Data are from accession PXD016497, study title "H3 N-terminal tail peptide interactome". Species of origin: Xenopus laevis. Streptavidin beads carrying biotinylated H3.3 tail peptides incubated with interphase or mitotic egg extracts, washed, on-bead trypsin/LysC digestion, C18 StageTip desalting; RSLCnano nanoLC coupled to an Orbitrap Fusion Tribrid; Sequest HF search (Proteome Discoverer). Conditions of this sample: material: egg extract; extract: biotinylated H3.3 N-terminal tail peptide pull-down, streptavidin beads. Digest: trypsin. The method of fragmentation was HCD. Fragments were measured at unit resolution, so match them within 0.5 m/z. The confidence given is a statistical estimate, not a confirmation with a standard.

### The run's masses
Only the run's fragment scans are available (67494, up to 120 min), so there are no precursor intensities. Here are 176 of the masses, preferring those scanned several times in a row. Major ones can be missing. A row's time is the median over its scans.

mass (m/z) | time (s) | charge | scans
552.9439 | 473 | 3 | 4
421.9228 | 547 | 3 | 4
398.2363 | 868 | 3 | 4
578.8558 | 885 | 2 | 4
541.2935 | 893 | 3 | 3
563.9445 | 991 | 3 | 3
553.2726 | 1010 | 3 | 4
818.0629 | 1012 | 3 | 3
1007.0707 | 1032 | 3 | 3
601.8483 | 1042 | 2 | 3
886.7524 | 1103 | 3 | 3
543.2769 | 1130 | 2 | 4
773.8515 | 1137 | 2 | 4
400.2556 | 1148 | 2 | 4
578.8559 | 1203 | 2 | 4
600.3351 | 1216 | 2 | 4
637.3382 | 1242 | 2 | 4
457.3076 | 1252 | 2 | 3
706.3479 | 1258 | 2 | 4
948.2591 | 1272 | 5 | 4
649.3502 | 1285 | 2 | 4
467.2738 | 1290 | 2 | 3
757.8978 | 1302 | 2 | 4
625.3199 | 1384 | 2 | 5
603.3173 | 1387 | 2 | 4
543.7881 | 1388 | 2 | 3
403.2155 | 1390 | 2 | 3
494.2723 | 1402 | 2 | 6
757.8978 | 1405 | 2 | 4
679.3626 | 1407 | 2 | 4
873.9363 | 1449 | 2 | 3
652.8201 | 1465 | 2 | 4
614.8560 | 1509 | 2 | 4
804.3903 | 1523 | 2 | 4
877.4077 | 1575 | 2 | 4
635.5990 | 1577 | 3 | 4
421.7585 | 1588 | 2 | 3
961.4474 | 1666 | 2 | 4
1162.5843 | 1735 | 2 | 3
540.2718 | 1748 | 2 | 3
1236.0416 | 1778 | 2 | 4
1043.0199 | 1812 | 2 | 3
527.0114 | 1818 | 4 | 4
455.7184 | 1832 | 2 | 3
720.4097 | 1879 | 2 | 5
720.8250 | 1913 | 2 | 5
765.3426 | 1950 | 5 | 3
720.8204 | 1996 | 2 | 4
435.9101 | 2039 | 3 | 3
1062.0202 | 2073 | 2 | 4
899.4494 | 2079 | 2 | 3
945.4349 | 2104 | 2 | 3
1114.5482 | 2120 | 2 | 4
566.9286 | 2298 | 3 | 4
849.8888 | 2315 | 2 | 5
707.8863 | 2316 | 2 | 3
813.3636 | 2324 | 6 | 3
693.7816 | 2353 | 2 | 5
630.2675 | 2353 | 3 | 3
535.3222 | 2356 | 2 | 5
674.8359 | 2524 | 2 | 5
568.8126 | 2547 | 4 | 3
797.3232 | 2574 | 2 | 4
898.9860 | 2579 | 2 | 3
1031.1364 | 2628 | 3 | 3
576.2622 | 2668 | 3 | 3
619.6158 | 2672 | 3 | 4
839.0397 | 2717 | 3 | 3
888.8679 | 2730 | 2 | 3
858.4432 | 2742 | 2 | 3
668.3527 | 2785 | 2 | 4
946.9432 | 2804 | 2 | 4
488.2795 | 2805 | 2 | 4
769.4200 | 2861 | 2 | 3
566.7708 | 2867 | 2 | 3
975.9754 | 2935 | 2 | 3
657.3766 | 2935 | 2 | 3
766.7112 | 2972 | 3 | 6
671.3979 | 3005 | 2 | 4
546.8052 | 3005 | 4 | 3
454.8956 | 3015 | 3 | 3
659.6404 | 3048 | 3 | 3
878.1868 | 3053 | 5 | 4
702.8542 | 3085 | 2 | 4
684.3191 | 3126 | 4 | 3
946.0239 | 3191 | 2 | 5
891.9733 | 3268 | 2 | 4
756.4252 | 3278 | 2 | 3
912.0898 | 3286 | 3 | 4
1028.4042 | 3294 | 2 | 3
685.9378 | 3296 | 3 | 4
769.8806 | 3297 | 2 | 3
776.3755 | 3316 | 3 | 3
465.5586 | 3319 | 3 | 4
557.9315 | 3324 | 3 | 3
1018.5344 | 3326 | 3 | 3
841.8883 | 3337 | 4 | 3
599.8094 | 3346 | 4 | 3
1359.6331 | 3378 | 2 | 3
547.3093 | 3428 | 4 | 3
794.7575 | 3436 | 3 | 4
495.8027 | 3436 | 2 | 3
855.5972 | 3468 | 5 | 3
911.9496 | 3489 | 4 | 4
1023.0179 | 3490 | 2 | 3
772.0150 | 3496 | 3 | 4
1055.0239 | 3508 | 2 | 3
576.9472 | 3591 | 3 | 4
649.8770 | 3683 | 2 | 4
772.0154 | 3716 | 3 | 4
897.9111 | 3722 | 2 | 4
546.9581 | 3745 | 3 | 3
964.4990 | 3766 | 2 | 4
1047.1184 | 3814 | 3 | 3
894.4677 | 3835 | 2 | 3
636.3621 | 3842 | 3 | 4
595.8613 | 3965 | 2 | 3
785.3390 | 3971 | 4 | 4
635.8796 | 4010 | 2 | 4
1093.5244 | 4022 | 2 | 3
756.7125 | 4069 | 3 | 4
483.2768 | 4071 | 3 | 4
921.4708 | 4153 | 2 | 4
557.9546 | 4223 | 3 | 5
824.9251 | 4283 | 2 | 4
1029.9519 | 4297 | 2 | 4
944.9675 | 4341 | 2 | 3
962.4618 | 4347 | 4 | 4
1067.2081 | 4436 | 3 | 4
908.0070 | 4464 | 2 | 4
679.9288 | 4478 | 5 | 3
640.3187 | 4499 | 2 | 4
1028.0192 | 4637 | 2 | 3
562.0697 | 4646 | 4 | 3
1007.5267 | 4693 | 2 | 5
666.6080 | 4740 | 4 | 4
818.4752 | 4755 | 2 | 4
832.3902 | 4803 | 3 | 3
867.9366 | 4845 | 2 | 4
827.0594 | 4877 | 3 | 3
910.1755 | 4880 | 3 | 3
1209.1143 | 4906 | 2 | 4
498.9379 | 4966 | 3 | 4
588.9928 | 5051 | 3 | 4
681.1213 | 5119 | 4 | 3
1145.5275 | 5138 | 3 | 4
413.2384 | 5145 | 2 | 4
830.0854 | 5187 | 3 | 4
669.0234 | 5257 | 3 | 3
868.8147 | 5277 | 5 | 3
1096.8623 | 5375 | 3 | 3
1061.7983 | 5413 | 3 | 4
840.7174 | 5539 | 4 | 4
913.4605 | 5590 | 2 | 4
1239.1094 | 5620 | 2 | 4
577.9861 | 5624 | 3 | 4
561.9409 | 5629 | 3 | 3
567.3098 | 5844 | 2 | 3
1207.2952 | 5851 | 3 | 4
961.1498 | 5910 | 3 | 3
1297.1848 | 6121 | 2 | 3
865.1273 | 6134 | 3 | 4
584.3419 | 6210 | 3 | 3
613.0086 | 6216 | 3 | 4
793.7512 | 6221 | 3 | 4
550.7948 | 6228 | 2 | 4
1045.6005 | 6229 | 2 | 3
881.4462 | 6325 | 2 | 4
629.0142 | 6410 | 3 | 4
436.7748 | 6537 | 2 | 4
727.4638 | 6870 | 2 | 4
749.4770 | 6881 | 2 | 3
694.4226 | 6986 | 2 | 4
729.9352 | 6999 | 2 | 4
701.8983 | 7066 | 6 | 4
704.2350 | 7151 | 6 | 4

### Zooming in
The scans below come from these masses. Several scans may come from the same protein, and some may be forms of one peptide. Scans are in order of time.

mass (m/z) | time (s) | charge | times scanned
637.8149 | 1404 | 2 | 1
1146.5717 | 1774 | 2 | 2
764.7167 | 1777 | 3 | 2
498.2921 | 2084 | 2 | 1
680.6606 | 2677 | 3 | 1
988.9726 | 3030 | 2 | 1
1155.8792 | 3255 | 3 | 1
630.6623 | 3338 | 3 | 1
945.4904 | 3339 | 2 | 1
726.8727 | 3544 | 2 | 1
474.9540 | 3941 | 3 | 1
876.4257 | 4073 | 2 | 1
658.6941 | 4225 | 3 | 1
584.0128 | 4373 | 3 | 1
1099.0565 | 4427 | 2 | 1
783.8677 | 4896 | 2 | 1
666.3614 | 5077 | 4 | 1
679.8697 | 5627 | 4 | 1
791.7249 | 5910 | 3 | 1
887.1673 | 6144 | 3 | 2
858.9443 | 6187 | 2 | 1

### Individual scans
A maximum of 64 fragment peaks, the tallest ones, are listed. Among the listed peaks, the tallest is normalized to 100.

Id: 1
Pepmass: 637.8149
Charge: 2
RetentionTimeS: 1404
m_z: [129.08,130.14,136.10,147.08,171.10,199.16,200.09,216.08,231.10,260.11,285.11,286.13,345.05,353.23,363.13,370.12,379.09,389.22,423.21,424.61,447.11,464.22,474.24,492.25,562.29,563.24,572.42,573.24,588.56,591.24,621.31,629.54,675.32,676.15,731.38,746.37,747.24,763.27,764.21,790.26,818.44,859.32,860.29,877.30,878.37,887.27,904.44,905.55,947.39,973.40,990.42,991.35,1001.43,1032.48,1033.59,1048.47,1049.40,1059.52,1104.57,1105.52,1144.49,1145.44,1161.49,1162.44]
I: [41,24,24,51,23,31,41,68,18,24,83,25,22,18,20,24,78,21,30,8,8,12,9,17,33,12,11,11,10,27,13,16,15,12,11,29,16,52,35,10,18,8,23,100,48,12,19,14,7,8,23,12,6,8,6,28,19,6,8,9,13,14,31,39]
Suggested sequence: IGNINGDSDLEK, very high
Annotated peaks: {"y1": 147.08, "y3": 389.22, "y5": 591.24, "y7": 763.27, "y8": 877.30, "y9": 990.42, "y10": 1104.57, "y11": 1161.49, "b2": 171.10, "b3": 285.11, "y1-18": 129.08, "y5-18": 573.24, "y8-18": 859.32, "y8-17": 860.29, "y9-17": 973.40, "y11-17": 1144.49, "a4": 370.12, "y8 isotope": 878.37, "y9 isotope": 991.35}

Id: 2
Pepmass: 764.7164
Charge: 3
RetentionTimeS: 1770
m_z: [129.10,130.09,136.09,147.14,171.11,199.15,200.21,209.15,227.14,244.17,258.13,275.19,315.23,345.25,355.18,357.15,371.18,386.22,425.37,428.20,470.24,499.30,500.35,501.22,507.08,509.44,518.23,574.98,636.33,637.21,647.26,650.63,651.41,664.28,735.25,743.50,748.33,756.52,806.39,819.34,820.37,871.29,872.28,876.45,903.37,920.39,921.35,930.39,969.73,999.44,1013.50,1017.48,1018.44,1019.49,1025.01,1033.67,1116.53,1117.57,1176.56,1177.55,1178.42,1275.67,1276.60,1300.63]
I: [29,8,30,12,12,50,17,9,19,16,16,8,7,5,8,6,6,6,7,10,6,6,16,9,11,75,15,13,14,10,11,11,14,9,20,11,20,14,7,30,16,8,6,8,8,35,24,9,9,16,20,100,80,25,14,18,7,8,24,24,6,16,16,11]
Suggested sequence: ILQDAAGSKEYVPTATENEQK, very high
Annotated peaks: {"y1": 147.14, "y2": 275.19, "y4": 518.23, "y5": 647.26, "y6": 748.33, "y7": 819.34, "y8": 920.39, "y9": 1017.48, "y9^2+": 509.44, "y10": 1116.53, "y16^2+": 876.45, "y18^2+": 969.73, "y19^2+": 1033.67, "b2": 227.14, "b3": 355.18, "b4": 470.24, "b10": 1013.50, "b11": 1176.56, "b12": 1275.67, "y1-18": 129.10, "y2-17": 258.13, "y3-18": 386.22, "y9-18": 999.44, "b2-18": 209.15, "b7-18": 651.41, "a2": 199.15, "immonium Y": 136.09, "y7 isotope": 820.37, "y8 isotope": 921.35, "y9 isotope": 1018.44}

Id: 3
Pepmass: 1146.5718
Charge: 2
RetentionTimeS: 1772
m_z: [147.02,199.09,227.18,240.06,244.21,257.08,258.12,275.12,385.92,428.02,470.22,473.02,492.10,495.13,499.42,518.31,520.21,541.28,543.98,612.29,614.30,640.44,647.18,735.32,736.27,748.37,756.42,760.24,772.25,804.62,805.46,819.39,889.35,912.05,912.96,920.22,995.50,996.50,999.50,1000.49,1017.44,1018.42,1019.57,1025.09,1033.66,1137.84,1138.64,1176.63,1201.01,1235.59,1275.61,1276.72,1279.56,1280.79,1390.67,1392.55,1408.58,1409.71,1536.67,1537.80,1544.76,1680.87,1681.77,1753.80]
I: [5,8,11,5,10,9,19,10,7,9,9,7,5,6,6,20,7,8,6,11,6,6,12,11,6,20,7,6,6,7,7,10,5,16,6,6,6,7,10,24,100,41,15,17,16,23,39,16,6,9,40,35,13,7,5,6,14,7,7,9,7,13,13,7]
Same neutral mass as scan 2, at another charge and at about the same time. Recurring here: that scan's y1, y2, y4, y5, y6, y7, y9 and y19^2+.
Suggested sequence: ILQDAAGSKEYVPTATENEQK, very high
Annotated peaks: {"y1": 147.02, "y2": 275.12, "y4": 518.31, "y5": 647.18, "y6": 748.37, "y7": 819.39, "y9": 1017.44, "y11": 1279.56, "y11^2+": 640.44, "y12": 1408.58, "y13": 1536.67, "y15": 1680.87, "y17^2+": 912.05, "y19^2+": 1033.66, "b2": 227.18, "b4": 470.22, "b5": 541.28, "b6": 612.29, "b8": 756.42, "b11": 1176.63, "b12": 1275.61, "b15": 1544.76, "y2-18": 257.08, "y2-17": 258.12, "y9-18": 999.50, "y12-18": 1390.67, "b10-18": 995.50, "b10-17": 996.50, "a2": 199.09, "y9-17 or b19-18^2+": 1000.49, "precursor-18^2+": 1137.84, "y9 isotope": 1018.42, "b12 isotope": 1276.72, "y12 isotope": 1409.71, "y13 isotope": 1537.80, "y15 isotope": 1681.77}

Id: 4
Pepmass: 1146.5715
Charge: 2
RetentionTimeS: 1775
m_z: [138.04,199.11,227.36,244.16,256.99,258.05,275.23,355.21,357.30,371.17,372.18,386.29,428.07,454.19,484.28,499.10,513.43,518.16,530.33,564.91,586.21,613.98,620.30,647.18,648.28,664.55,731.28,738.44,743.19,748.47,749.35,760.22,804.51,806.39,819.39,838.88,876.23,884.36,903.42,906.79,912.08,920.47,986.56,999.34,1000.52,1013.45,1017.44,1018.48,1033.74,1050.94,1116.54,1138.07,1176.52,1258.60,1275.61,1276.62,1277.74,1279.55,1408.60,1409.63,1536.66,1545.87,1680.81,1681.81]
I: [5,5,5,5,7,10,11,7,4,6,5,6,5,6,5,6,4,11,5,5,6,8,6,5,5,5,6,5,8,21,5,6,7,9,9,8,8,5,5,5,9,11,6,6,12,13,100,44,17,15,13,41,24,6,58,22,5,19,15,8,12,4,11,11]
The same precursor as scan 3 and at about the same time. The peaks in common include scan 3's y7, y9, y11, y12, y13, y15, y17^2+ and y19^2+.
Suggested sequence: ILQDAAGSKEYVPTATENEQK, very high
Annotated peaks: {"y2": 275.23, "y4": 518.16, "y5": 647.18, "y6": 748.47, "y7": 819.39, "y8": 920.47, "y9": 1017.44, "y10": 1116.54, "y11": 1279.55, "y12": 1408.60, "y13": 1536.66, "y15": 1680.81, "y16^2+": 876.23, "y17^2+": 912.08, "y19^2+": 1033.74, "b3": 355.21, "b9": 884.36, "b10": 1013.45, "b11": 1176.52, "b12": 1275.61, "y2-17": 258.05, "y3-18": 386.29, "y6-17": 731.28, "y9-18": 999.34, "b8-18": 738.44, "b12-17": 1258.60, "a2": 199.11, "b19-18^2+ or y9-17": 1000.52, "y6 isotope": 749.35, "y9 isotope": 1018.48, "b12 isotope": 1276.62, "y12 isotope": 1409.63, "y15 isotope": 1681.81}

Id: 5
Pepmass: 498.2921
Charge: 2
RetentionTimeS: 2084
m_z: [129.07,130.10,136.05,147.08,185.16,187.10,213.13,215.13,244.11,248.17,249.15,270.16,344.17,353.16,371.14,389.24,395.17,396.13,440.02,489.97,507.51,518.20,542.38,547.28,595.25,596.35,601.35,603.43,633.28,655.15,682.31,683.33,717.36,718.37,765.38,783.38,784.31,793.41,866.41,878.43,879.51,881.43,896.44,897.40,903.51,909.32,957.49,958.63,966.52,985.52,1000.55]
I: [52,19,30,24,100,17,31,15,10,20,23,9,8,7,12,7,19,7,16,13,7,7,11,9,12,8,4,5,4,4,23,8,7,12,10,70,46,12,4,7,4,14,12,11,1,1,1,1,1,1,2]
Suggested sequence: VLTSVTFTK, very high
Annotated peaks: {"y1": 147.08, "y2": 248.17, "y3": 395.17, "y5": 595.25, "y6": 682.31, "y7": 783.38, "y8": 896.44, "b2": 213.13, "b6": 601.35, "y1-18": 129.07, "y7-18": 765.38, "y8-18": 878.43, "a2": 185.16, "y3 isotope": 396.13, "y6 isotope": 683.33, "y7 isotope": 784.31}

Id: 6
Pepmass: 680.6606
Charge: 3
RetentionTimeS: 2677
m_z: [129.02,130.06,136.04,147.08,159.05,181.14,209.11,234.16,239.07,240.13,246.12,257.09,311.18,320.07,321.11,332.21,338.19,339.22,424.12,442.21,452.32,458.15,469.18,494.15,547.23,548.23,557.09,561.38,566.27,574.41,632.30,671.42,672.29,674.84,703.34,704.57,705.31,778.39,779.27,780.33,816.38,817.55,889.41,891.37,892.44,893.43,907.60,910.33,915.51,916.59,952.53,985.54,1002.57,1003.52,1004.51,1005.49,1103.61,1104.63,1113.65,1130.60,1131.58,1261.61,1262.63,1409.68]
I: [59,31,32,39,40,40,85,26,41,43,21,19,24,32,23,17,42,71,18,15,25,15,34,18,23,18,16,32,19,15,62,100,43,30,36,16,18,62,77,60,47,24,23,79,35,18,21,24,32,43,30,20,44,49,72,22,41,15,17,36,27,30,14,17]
Suggested sequence: HAEMYFMQSVIRPESSK, very high
Annotated peaks: {"y1": 147.08, "y2": 234.16, "y5": 547.23, "y6": 703.34, "y7": 816.38, "y8": 915.51, "y8^2+": 458.15, "y9": 1002.57, "y10": 1130.60, "y10^2+": 566.27, "y11": 1261.61, "y12^2+": 705.31, "y15^2+": 916.59, "b2": 209.11, "b3": 338.19, "b4": 469.18, "b5": 632.30, "b6": 779.27, "b7": 910.33, "y1-18": 129.02, "y9-17": 985.54, "y15-18^2+": 907.60, "b3-18": 320.07, "a2": 181.14, "precursor-18^3+": 674.84, "immonium Y": 136.04, "y7 isotope": 817.55, "y10 isotope": 1131.58, "y11 isotope": 1262.63}

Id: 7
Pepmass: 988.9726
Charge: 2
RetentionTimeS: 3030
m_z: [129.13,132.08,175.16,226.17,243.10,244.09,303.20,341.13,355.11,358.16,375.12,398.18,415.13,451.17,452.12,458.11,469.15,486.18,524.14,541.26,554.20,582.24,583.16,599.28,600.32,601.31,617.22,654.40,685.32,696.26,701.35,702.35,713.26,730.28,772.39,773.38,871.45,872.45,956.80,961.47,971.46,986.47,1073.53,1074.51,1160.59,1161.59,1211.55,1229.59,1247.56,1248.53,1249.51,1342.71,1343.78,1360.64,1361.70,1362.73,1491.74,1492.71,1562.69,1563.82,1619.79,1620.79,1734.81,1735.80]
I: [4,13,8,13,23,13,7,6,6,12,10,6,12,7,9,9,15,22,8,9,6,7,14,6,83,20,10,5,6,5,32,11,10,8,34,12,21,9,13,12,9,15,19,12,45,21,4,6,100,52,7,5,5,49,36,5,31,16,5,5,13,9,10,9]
Suggested sequence: NQDGAMLSSSDVATPSLQR, very high
Annotated peaks: {"y1": 175.16, "y2": 303.20, "y5": 600.32, "y6": 701.35, "y7": 772.39, "y8": 871.45, "y9": 986.47, "y10": 1073.53, "y11": 1160.59, "y12": 1247.56, "y13": 1360.64, "y14": 1491.74, "y15": 1562.69, "y16": 1619.79, "y17": 1734.81, "b2": 243.10, "b3": 358.16, "b4": 415.13, "b5": 486.18, "b6": 617.22, "b7": 730.28, "y5-18": 582.24, "y12-18": 1229.59, "y13-18": 1342.71, "b2-17": 226.17, "b3-17": 341.13, "b5-17": 469.15, "b6-18": 599.28, "b7-17": 713.26, "a5": 458.11, "y5 isotope": 601.31, "y6 isotope": 702.35, "y7 isotope": 773.38, "y8 isotope": 872.45, "y10 isotope": 1074.51, "y11 isotope": 1161.59, "y12 isotope": 1248.53, "y13-18 isotope": 1343.78, "y13 isotope": 1361.70, "y14 isotope": 1492.71, "y15 isotope": 1563.82, "y16 isotope": 1620.79, "y17 isotope": 1735.80}

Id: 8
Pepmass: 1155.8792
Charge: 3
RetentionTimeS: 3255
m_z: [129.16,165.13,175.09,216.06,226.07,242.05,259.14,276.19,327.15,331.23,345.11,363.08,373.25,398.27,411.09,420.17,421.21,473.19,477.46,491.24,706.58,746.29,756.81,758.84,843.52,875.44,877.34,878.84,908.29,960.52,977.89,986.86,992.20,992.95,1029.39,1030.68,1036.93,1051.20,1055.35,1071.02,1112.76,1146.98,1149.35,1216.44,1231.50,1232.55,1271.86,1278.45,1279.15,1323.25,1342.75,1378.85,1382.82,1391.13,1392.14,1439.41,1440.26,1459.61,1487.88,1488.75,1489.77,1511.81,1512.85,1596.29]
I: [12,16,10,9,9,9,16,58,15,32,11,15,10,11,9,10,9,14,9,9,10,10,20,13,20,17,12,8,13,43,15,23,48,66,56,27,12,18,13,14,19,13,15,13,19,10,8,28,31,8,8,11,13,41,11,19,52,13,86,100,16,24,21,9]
Suggested sequence: FQSQPPPQPEQTPSETKVN[+0.9840]LSDGPEWNDGVR, high
Annotated peaks: {"y1": 175.09, "y3": 331.23, "y6": 746.29, "y7": 875.44, "y9": 1029.39, "y11": 1231.50, "y13": 1459.61, "y19^2+": 1051.20, "y23^2+": 1278.45, "y24^2+": 1342.75, "y25^2+": 1391.13, "y26^3+": 960.52, "y27^2+": 1487.88, "y27^3+": 992.95, "b2": 276.19, "b3": 363.08, "b4": 491.24, "b2-17": 259.14, "b3-18": 345.11, "b4-18": 473.19, "y11 isotope": 1232.55}

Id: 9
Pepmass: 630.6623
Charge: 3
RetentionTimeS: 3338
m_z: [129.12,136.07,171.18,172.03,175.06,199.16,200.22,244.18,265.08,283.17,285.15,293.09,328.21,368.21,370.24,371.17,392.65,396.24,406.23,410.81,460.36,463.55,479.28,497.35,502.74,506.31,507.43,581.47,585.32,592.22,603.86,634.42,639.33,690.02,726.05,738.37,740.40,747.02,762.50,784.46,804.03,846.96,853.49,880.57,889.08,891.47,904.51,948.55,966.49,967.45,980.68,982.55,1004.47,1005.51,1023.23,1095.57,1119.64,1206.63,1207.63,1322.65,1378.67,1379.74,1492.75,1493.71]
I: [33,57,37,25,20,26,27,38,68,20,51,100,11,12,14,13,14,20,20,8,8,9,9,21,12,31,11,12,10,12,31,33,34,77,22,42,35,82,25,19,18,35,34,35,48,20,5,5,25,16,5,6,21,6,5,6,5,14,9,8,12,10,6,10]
Compared with scan 1, this peptide measures about 615.35 Da heavier. The peaks in common include that scan's b2 and b3. Moved by the same mass: that scan's y1 to 762.50 (y6 here), y3 to 1004.47 (y8 here), y5 to 1206.63 (y10 here), y7 to 1378.67 (y12 here), y8 to 1492.75 (y13 here).
Suggested sequence: IGNINGDSDLEKQFLAR, very high
Annotated peaks: {"y1": 175.06, "y4": 506.31, "y5": 634.42, "y6": 762.50, "y7": 891.47, "y8": 1004.47, "y8^2+": 502.74, "y9": 1119.64, "y10": 1206.63, "y10^2+": 603.86, "y12": 1378.67, "y12^2+": 690.02, "y12^3+": 460.36, "y13": 1492.75, "y13^2+": 747.02, "y16^2+": 889.08, "b2": 171.18, "b3": 285.15, "b10-17": 982.55, "a4": 370.24, "y4 isotope": 507.43, "y8 isotope": 1005.51, "y10 isotope": 1207.63, "y12 isotope": 1379.74}

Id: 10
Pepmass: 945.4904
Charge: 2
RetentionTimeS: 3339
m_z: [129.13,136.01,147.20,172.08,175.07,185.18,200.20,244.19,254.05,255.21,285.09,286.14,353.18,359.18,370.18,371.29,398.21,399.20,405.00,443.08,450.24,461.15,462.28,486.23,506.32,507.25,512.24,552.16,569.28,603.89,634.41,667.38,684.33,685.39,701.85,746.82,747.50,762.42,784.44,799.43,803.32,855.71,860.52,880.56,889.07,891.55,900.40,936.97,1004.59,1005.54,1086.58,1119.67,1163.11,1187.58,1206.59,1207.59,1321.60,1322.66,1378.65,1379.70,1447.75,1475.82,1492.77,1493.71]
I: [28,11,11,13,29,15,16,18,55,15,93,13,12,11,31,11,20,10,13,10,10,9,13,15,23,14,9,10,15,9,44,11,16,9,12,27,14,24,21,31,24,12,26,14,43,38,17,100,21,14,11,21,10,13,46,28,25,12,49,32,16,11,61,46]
The same neutral mass as scan 9, at another charge and at about the same time. Shared peaks include that scan's y8, y9, y10, y10^2+, y12, y13, y13^2+ and y16^2+.
Suggested sequence: IGNINGDSDLEKQFLAR, very high
Annotated peaks: {"y1": 175.07, "y3": 359.18, "y4": 506.32, "y5": 634.41, "y6": 762.42, "y7": 891.55, "y8": 1004.59, "y9": 1119.67, "y10": 1206.59, "y10^2+": 603.89, "y11": 1321.60, "y12": 1378.65, "y13": 1492.77, "y13^2+": 746.82, "y14^2+": 803.32, "y15^2+": 860.52, "y16^2+": 889.07, "b3": 285.09, "b4": 398.21, "b5": 512.24, "b6": 569.28, "b7": 684.33, "b6-17": 552.16, "b7-17": 667.38, "a4": 370.18, "b7 isotope": 685.39, "y8 isotope": 1005.54, "y10 isotope": 1207.59, "y11 isotope": 1322.66, "y12 isotope": 1379.70, "y13 isotope": 1493.71}

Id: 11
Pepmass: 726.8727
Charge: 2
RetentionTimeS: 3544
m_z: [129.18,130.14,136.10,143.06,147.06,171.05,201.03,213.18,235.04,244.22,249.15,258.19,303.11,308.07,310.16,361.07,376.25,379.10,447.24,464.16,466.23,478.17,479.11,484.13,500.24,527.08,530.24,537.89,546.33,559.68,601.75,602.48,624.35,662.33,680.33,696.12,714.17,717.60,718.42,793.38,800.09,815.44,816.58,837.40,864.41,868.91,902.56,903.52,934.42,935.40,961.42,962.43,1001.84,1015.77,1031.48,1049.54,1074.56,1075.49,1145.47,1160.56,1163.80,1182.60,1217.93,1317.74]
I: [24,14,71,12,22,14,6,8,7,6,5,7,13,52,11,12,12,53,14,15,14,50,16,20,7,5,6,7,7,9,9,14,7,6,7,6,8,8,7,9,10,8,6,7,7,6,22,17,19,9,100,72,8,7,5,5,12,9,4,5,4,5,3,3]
Suggested sequence: SGYALPALSDPAYK, very high
Annotated peaks: {"y1": 147.06, "y2": 310.16, "y4": 478.17, "y6": 680.33, "y7": 793.38, "y8": 864.41, "y9": 961.42, "y10": 1074.56, "y10^2+": 537.89, "y11": 1145.47, "b3": 308.07, "b4": 379.10, "y6-18": 662.33, "b4-18": 361.07, "a5": 464.16, "immonium Y": 136.10, "y4 isotope": 479.11, "y9 isotope": 962.43, "y10 isotope": 1075.49}

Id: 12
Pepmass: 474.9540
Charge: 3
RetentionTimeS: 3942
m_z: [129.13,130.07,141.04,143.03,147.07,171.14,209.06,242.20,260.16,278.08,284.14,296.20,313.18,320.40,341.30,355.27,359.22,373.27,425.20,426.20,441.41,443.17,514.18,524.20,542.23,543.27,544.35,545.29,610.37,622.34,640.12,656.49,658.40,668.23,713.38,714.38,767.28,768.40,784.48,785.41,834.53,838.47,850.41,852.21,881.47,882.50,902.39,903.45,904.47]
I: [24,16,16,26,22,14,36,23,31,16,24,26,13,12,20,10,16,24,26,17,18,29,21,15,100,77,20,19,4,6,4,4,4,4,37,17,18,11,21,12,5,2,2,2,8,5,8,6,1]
Suggested sequence: AHSFVPAGIAVILK, very high
Annotated peaks: {"y1": 147.07, "y2": 260.16, "y3": 373.27, "y6": 656.49, "y7": 713.38, "y8": 784.48, "y9": 881.47, "y9^2+": 441.41, "b2": 209.06, "b3": 296.20, "b4": 443.17, "b5": 542.23, "b6^2+": 320.40, "b8": 767.28, "y1-18": 129.13, "y2-18": 242.20, "y3-18": 355.27, "b3-18": 278.08, "b4-18": 425.20, "b5-18": 524.20, "y7 isotope": 714.38, "b8 isotope": 768.40, "y8 isotope": 785.41, "y9 isotope": 882.50}

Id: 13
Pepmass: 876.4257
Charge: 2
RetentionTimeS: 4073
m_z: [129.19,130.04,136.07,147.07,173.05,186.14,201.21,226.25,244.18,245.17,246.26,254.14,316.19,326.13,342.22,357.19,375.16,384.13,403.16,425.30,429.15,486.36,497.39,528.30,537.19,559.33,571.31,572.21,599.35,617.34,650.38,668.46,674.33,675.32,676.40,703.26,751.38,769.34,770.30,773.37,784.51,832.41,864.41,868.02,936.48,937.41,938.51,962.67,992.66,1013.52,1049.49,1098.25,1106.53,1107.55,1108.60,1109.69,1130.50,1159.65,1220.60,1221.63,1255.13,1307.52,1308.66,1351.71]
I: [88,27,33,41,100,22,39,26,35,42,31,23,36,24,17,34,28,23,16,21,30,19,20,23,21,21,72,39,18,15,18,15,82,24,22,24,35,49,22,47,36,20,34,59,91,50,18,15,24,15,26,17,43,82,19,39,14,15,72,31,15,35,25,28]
Suggested sequence: SIDESNGLYVCPVEVK, very high
Annotated peaks: {"y1": 147.07, "y3": 375.16, "y5": 571.31, "y6": 674.33, "y7": 773.37, "y8": 936.48, "y9": 1049.49, "y10": 1106.53, "y11": 1220.60, "y12": 1307.52, "b2": 201.21, "b3": 316.19, "b7": 703.26, "a2": 173.05, "immonium Y": 136.07, "y6 isotope": 675.32, "y8 isotope": 937.41, "y11 isotope": 1221.63, "y12 isotope": 1308.66}

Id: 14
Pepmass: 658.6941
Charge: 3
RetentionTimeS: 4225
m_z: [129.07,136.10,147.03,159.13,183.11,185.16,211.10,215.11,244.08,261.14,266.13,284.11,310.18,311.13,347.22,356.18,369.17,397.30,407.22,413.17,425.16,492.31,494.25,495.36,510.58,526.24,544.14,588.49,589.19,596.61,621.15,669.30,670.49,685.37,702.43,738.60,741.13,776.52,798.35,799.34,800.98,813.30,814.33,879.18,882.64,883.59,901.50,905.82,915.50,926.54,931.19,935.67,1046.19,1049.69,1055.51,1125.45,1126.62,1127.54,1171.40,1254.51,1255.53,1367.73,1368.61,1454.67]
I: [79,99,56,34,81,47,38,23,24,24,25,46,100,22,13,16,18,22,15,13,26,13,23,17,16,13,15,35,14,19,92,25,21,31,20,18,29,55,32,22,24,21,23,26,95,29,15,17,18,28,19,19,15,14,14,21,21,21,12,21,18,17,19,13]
Suggested sequence: LPPSVLLEAQKEMIDYK, very high
Annotated peaks: {"y1": 147.03, "y2": 310.18, "y3": 425.16, "y5": 669.30, "y6": 798.35, "y7": 926.54, "y9": 1125.45, "y10": 1254.51, "y11": 1367.73, "y12^2+": 741.13, "y15^2+": 882.64, "y16^2+": 931.19, "y16^3+": 621.15, "b2": 211.10, "b5": 494.25, "y1-18": 129.07, "y3-18": 407.22, "b7-18": 702.43, "a2": 183.11, "immonium Y": 136.10, "y10 isotope": 1255.53}

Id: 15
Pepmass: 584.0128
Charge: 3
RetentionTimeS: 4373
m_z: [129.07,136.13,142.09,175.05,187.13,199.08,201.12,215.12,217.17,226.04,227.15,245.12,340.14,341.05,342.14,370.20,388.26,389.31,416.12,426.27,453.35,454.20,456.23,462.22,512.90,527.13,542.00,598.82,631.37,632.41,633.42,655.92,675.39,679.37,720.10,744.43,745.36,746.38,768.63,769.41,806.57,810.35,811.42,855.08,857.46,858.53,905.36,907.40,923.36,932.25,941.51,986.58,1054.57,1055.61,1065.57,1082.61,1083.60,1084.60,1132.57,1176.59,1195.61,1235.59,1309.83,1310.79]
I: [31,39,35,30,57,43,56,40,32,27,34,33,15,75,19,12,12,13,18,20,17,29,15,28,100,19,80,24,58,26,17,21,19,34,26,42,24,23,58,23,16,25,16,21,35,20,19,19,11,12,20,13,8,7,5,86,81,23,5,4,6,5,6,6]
Suggested sequence: ITPENLPQILSQLKR, very high
Annotated peaks: {"y1": 175.05, "y3": 416.12, "y5": 631.37, "y6": 744.43, "y7": 857.46, "y9": 1082.61, "y9^2+": 542.00, "y10": 1195.61, "y10^2+": 598.82, "y11": 1309.83, "y12^2+": 720.10, "y13^2+": 768.63, "y13^3+": 512.90, "b2": 215.12, "y9-17": 1065.57, "a2": 187.13, "y5 isotope": 632.41, "y6 isotope": 745.36, "y7 isotope": 858.53, "y11 isotope": 1310.79}

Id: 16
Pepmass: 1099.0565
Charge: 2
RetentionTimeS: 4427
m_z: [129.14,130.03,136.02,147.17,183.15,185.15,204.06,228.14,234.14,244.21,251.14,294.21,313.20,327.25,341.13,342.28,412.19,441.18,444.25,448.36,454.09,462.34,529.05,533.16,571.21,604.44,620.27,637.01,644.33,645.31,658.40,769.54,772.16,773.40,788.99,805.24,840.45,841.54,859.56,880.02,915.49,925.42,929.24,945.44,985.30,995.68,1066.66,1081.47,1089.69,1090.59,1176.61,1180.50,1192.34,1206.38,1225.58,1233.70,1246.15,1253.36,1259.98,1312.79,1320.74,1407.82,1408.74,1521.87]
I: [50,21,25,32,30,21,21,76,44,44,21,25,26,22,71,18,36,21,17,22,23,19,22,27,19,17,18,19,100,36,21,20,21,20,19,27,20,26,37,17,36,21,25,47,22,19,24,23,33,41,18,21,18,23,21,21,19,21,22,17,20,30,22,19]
Suggested sequence: GAVLVCDMSSNFLSKPVDVSK at M+1, very high
Annotated peaks: {"y1": 147.17, "y2": 234.14, "y4": 448.36, "y6": 644.33, "y8": 859.56, "y11": 1233.70, "y12": 1320.74, "y13": 1407.82, "y18^2+": 985.30, "b2": 129.14, "b3": 228.14, "b4": 341.13, "b7": 658.40, "y8-18": 841.54, "b10-18": 945.44, "a4": 313.20, "precursor-18^2+": 1089.69, "y6 isotope": 645.31, "y13 isotope": 1408.74}

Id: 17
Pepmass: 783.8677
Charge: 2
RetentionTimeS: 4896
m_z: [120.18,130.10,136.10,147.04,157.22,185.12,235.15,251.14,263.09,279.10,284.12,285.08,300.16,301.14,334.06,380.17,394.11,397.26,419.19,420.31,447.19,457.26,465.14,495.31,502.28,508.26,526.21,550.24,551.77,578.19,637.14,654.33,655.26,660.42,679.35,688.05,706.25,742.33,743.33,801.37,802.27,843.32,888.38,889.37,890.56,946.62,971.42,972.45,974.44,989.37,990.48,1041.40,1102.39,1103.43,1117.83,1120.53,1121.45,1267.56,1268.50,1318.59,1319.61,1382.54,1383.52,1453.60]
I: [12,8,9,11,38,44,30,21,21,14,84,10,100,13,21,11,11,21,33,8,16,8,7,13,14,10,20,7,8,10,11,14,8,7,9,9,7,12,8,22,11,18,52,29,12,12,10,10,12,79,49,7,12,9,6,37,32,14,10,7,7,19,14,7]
Suggested sequence: LADFMTSFQELHQ, very high
Annotated peaks: {"y1": 147.04, "y2": 284.12, "y3": 397.26, "y4": 526.21, "y5": 654.33, "y6": 801.37, "y7": 888.38, "y8": 989.37, "y8^2+": 495.31, "y9": 1120.53, "y10": 1267.56, "y11": 1382.54, "y12": 1453.60, "b2": 185.12, "b3": 300.16, "b4": 447.19, "b5": 578.19, "b6": 679.35, "b9": 1041.40, "y1-17": 130.10, "y3-17": 380.17, "y4-18": 508.26, "y8-18": 971.42, "y8-17": 972.45, "y9-18": 1102.39, "y9-18^2+": 551.77, "a2": 157.22, "a4": 419.19, "a5": 550.24, "immonium F": 120.18, "y5 isotope": 655.26, "y6 isotope": 802.27, "y7 isotope": 889.37, "y8 isotope": 990.48, "y9 isotope": 1121.45, "y10 isotope": 1268.50, "y11 isotope": 1383.52}

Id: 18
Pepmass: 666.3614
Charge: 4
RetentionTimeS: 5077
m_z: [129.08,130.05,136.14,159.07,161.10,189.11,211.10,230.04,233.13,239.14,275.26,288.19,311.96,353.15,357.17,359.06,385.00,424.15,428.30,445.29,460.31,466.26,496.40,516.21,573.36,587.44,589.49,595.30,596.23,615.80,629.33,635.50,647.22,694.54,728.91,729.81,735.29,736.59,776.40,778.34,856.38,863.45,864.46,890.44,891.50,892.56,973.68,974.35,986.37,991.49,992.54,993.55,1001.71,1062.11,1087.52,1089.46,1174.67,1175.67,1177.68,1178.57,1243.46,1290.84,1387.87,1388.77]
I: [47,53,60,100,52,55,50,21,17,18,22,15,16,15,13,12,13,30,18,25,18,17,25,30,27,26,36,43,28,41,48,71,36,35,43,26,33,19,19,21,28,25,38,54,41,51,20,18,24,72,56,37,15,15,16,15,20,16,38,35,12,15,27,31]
Suggested sequence: TSSDTTRSPLQTPLWTGFLNALKK, high
Annotated peaks: {"y2": 275.26, "y4^2+": 230.04, "y5": 573.36, "y8": 890.44, "y9": 991.49, "y9^2+": 496.40, "y10": 1177.68, "y10^2+": 589.49, "y11": 1290.84, "y12": 1387.87, "y12^2+": 694.54, "b2": 189.11, "b11": 1174.67, "y1-18": 129.08, "y9-18": 973.68, "b12-18^2+": 629.33, "a2": 161.10, "immonium W": 159.07, "y9 isotope": 992.54, "b11 isotope": 1175.67, "y10 isotope": 1178.57}

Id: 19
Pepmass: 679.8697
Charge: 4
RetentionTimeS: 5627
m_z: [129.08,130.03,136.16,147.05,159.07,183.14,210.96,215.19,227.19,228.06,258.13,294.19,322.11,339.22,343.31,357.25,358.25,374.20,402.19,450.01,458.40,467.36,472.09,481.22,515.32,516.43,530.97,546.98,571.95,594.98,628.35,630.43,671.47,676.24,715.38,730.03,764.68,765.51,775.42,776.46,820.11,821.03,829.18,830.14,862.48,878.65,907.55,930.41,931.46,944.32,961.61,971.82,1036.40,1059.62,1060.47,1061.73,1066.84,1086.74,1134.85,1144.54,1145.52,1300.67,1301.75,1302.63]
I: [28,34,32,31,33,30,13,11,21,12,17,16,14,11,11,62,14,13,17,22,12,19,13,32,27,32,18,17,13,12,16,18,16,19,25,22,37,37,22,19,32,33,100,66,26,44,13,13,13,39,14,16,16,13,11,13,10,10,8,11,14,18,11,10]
Suggested sequence: [+42.0106]-AAHKPVEWVQAVVNRFDEQLPIK, very high
Annotated peaks: {"y1": 147.05, "y3": 357.25, "y9": 1145.52, "y13^2+": 764.68, "y14^2+": 829.18, "y15^2+": 878.65, "y16^2+": 971.82, "y17^2+": 1036.40, "b3": 322.11, "b7": 775.42, "b8": 961.61, "b8^2+": 481.22, "b9^2+": 530.97, "b10^2+": 594.98, "y1-18": 129.08, "y3-18": 339.22, "b6-18": 628.35, "a3": 294.19, "b11^2+ or y10^2+": 630.43, "b21^3+ or y14-18^2+": 820.11, "immonium W": 159.07, "y3 isotope": 358.25}

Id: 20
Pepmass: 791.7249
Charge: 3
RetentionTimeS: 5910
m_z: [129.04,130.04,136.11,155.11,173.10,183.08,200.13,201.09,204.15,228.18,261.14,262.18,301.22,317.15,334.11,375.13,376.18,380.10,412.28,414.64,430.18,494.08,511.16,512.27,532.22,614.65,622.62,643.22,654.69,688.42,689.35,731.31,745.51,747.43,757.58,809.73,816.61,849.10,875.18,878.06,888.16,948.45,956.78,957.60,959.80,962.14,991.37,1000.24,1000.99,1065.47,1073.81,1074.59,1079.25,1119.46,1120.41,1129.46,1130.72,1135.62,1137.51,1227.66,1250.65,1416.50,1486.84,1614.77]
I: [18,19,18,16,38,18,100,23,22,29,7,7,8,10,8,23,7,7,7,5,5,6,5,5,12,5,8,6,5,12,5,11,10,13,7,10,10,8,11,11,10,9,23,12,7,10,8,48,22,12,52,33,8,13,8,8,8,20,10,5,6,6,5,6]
Suggested sequence: NLFSYMEIMDRELAQTNIGK, very high
Annotated peaks: {"y2": 204.15, "y3": 317.15, "y5": 532.22, "y7": 731.31, "y12^2+": 688.42, "y14^2+": 809.73, "y15^2+": 875.18, "y16^2+": 956.78, "y17^2+": 1000.24, "y18^2+": 1073.81, "b2": 228.18, "b3": 375.13, "b9": 1129.46, "y1-18": 129.04, "y1-17": 130.04, "y6-17": 643.22, "y11-17": 1227.66, "a2": 200.13, "y17-17^2+ or y17-18^2+": 991.37, "immonium Y": 136.11, "b3 isotope": 376.18}

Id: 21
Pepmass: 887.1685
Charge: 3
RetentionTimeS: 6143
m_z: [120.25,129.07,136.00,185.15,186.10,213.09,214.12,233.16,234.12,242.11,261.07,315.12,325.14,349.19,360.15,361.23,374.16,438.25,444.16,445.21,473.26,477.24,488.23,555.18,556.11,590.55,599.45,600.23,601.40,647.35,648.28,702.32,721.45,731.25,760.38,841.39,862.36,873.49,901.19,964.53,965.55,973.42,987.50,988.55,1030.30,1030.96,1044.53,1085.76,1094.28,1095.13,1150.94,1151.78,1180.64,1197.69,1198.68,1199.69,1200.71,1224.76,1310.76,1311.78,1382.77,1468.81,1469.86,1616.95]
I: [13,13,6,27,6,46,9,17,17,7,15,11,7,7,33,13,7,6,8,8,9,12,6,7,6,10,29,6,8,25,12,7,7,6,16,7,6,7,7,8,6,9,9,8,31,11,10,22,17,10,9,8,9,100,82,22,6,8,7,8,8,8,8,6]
Suggested sequence: VLFLQGGGSGQFSAIPLNLIGLKDSK, very high
Annotated peaks: {"y2": 234.12, "y3": 349.19, "y4": 477.24, "y6": 647.35, "y7": 760.38, "y8": 873.49, "y9": 987.50, "y11": 1197.69, "y11^2+": 599.45, "y12": 1310.76, "y14": 1468.81, "y17^2+": 901.19, "y19^2+": 973.42, "y21^2+": 1030.30, "y22^2+": 1094.28, "y23^2+": 1150.94, "b2": 213.09, "b3": 360.15, "b4": 473.26, "b5": 601.40, "b11": 1044.53, "y1-18": 129.07, "y11-17": 1180.64, "b9-18": 841.39, "a2": 185.15, "y19-17^2+ or y19-18^2+": 964.53, "immonium F": 120.25, "y6 isotope": 648.28, "y11 isotope": 1198.68, "y14 isotope": 1469.86}

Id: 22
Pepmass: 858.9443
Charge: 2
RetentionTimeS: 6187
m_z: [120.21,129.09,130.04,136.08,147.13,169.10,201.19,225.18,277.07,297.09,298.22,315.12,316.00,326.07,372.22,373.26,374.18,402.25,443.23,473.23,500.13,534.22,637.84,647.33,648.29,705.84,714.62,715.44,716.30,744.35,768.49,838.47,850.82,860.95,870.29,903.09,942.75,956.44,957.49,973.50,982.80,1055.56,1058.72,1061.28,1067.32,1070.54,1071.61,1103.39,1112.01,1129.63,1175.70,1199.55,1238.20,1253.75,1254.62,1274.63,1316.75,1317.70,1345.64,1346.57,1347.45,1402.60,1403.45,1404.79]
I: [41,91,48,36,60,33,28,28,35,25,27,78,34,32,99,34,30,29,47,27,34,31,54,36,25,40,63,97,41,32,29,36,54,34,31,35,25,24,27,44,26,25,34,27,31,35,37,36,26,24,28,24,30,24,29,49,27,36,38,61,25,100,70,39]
Suggested sequence: [+42.0106]-MDIARDVLNFGAGPAK, very high
Annotated peaks: {"y1": 147.13, "y3": 315.12, "y4": 372.22, "y5": 443.23, "y6": 500.13, "y7": 647.33, "y10": 973.50, "b3": 402.25, "b4": 473.23, "b6": 744.35, "b8": 956.44, "b9": 1070.54, "b11": 1274.63, "b11^2+": 637.84, "b12": 1345.64, "b13": 1402.60, "y1-18": 129.09, "y2-17": 201.19, "y3-18": 297.09, "y3-17": 298.22, "b10-18": 1199.55, "immonium F": 120.21, "y4 isotope": 373.26, "b13 isotope": 1403.45}

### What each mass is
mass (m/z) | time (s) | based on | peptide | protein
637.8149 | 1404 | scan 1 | IGNINGDSDLEK | psat1.L
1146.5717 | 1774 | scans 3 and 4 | ILQDAAGSKEYVPTATENEQK | ecd.S
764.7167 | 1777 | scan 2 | ILQDAAGSKEYVPTATENEQK | ecd.S
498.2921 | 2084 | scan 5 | VLTSVTFTK | ecd.S
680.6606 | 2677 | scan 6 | HAEMYFMQSVIRPESSK | ecd.S
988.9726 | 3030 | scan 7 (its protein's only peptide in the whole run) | NQDGAMLSSSDVATPSLQR | eif4enif1.L (rests on one peptide)
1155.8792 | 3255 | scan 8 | FQSQPPPQPEQTPSETKVN[+0.9840]LSDGPEWNDGVR | sfpq.S
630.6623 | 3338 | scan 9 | IGNINGDSDLEKQFLAR | psat1.L
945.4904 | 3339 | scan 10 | IGNINGDSDLEKQFLAR | psat1.L
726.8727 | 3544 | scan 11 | SGYALPALSDPAYK | ecd.S
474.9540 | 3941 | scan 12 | AHSFVPAGIAVILK | ecd.S
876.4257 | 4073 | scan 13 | SIDESNGLYVCPVEVK | a variant or close relative of psat1.L
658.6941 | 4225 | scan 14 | LPPSVLLEAQKEMIDYK | psat1.L
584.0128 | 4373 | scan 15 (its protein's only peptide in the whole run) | ITPENLPQILSQLKR | Matrin-3 (A0AA97PZG6) (rests on one peptide)
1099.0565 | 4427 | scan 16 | GAVLVCDMSSNFLSKPVDVSK at M+1 | psat1.L
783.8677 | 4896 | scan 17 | LADFMTSFQELHQ | psat1.L
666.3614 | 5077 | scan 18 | TSSDTTRSPLQTPLWTGFLNALKK | ecd.S
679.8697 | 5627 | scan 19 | [+42.0106]-AAHKPVEWVQAVVNRFDEQLPIK | nf1.L
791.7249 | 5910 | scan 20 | NLFSYMEIMDRELAQTNIGK | a variant or close relative of ecd.S
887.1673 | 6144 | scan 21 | VLFLQGGGSGQFSAIPLNLIGLKDSK | psat1.L
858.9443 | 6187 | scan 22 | [+42.0106]-MDIARDVLNFGAGPAK | psat1.L

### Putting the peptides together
- Scans 1, 9, 10, 13, 14, 16, 17, 21 and 22: 8 peptides of Phosphoserine aminotransferase (psat1.L, Q640D3) or of its close relatives.
- Scans 2, 3, 4, 5, 6, 11, 12, 18 and 20: 7 peptides of ecdysoneless Cell cycle regulator S homeolog isoform X1 (ecd.S, A0A1L8FF12) or of its close relatives.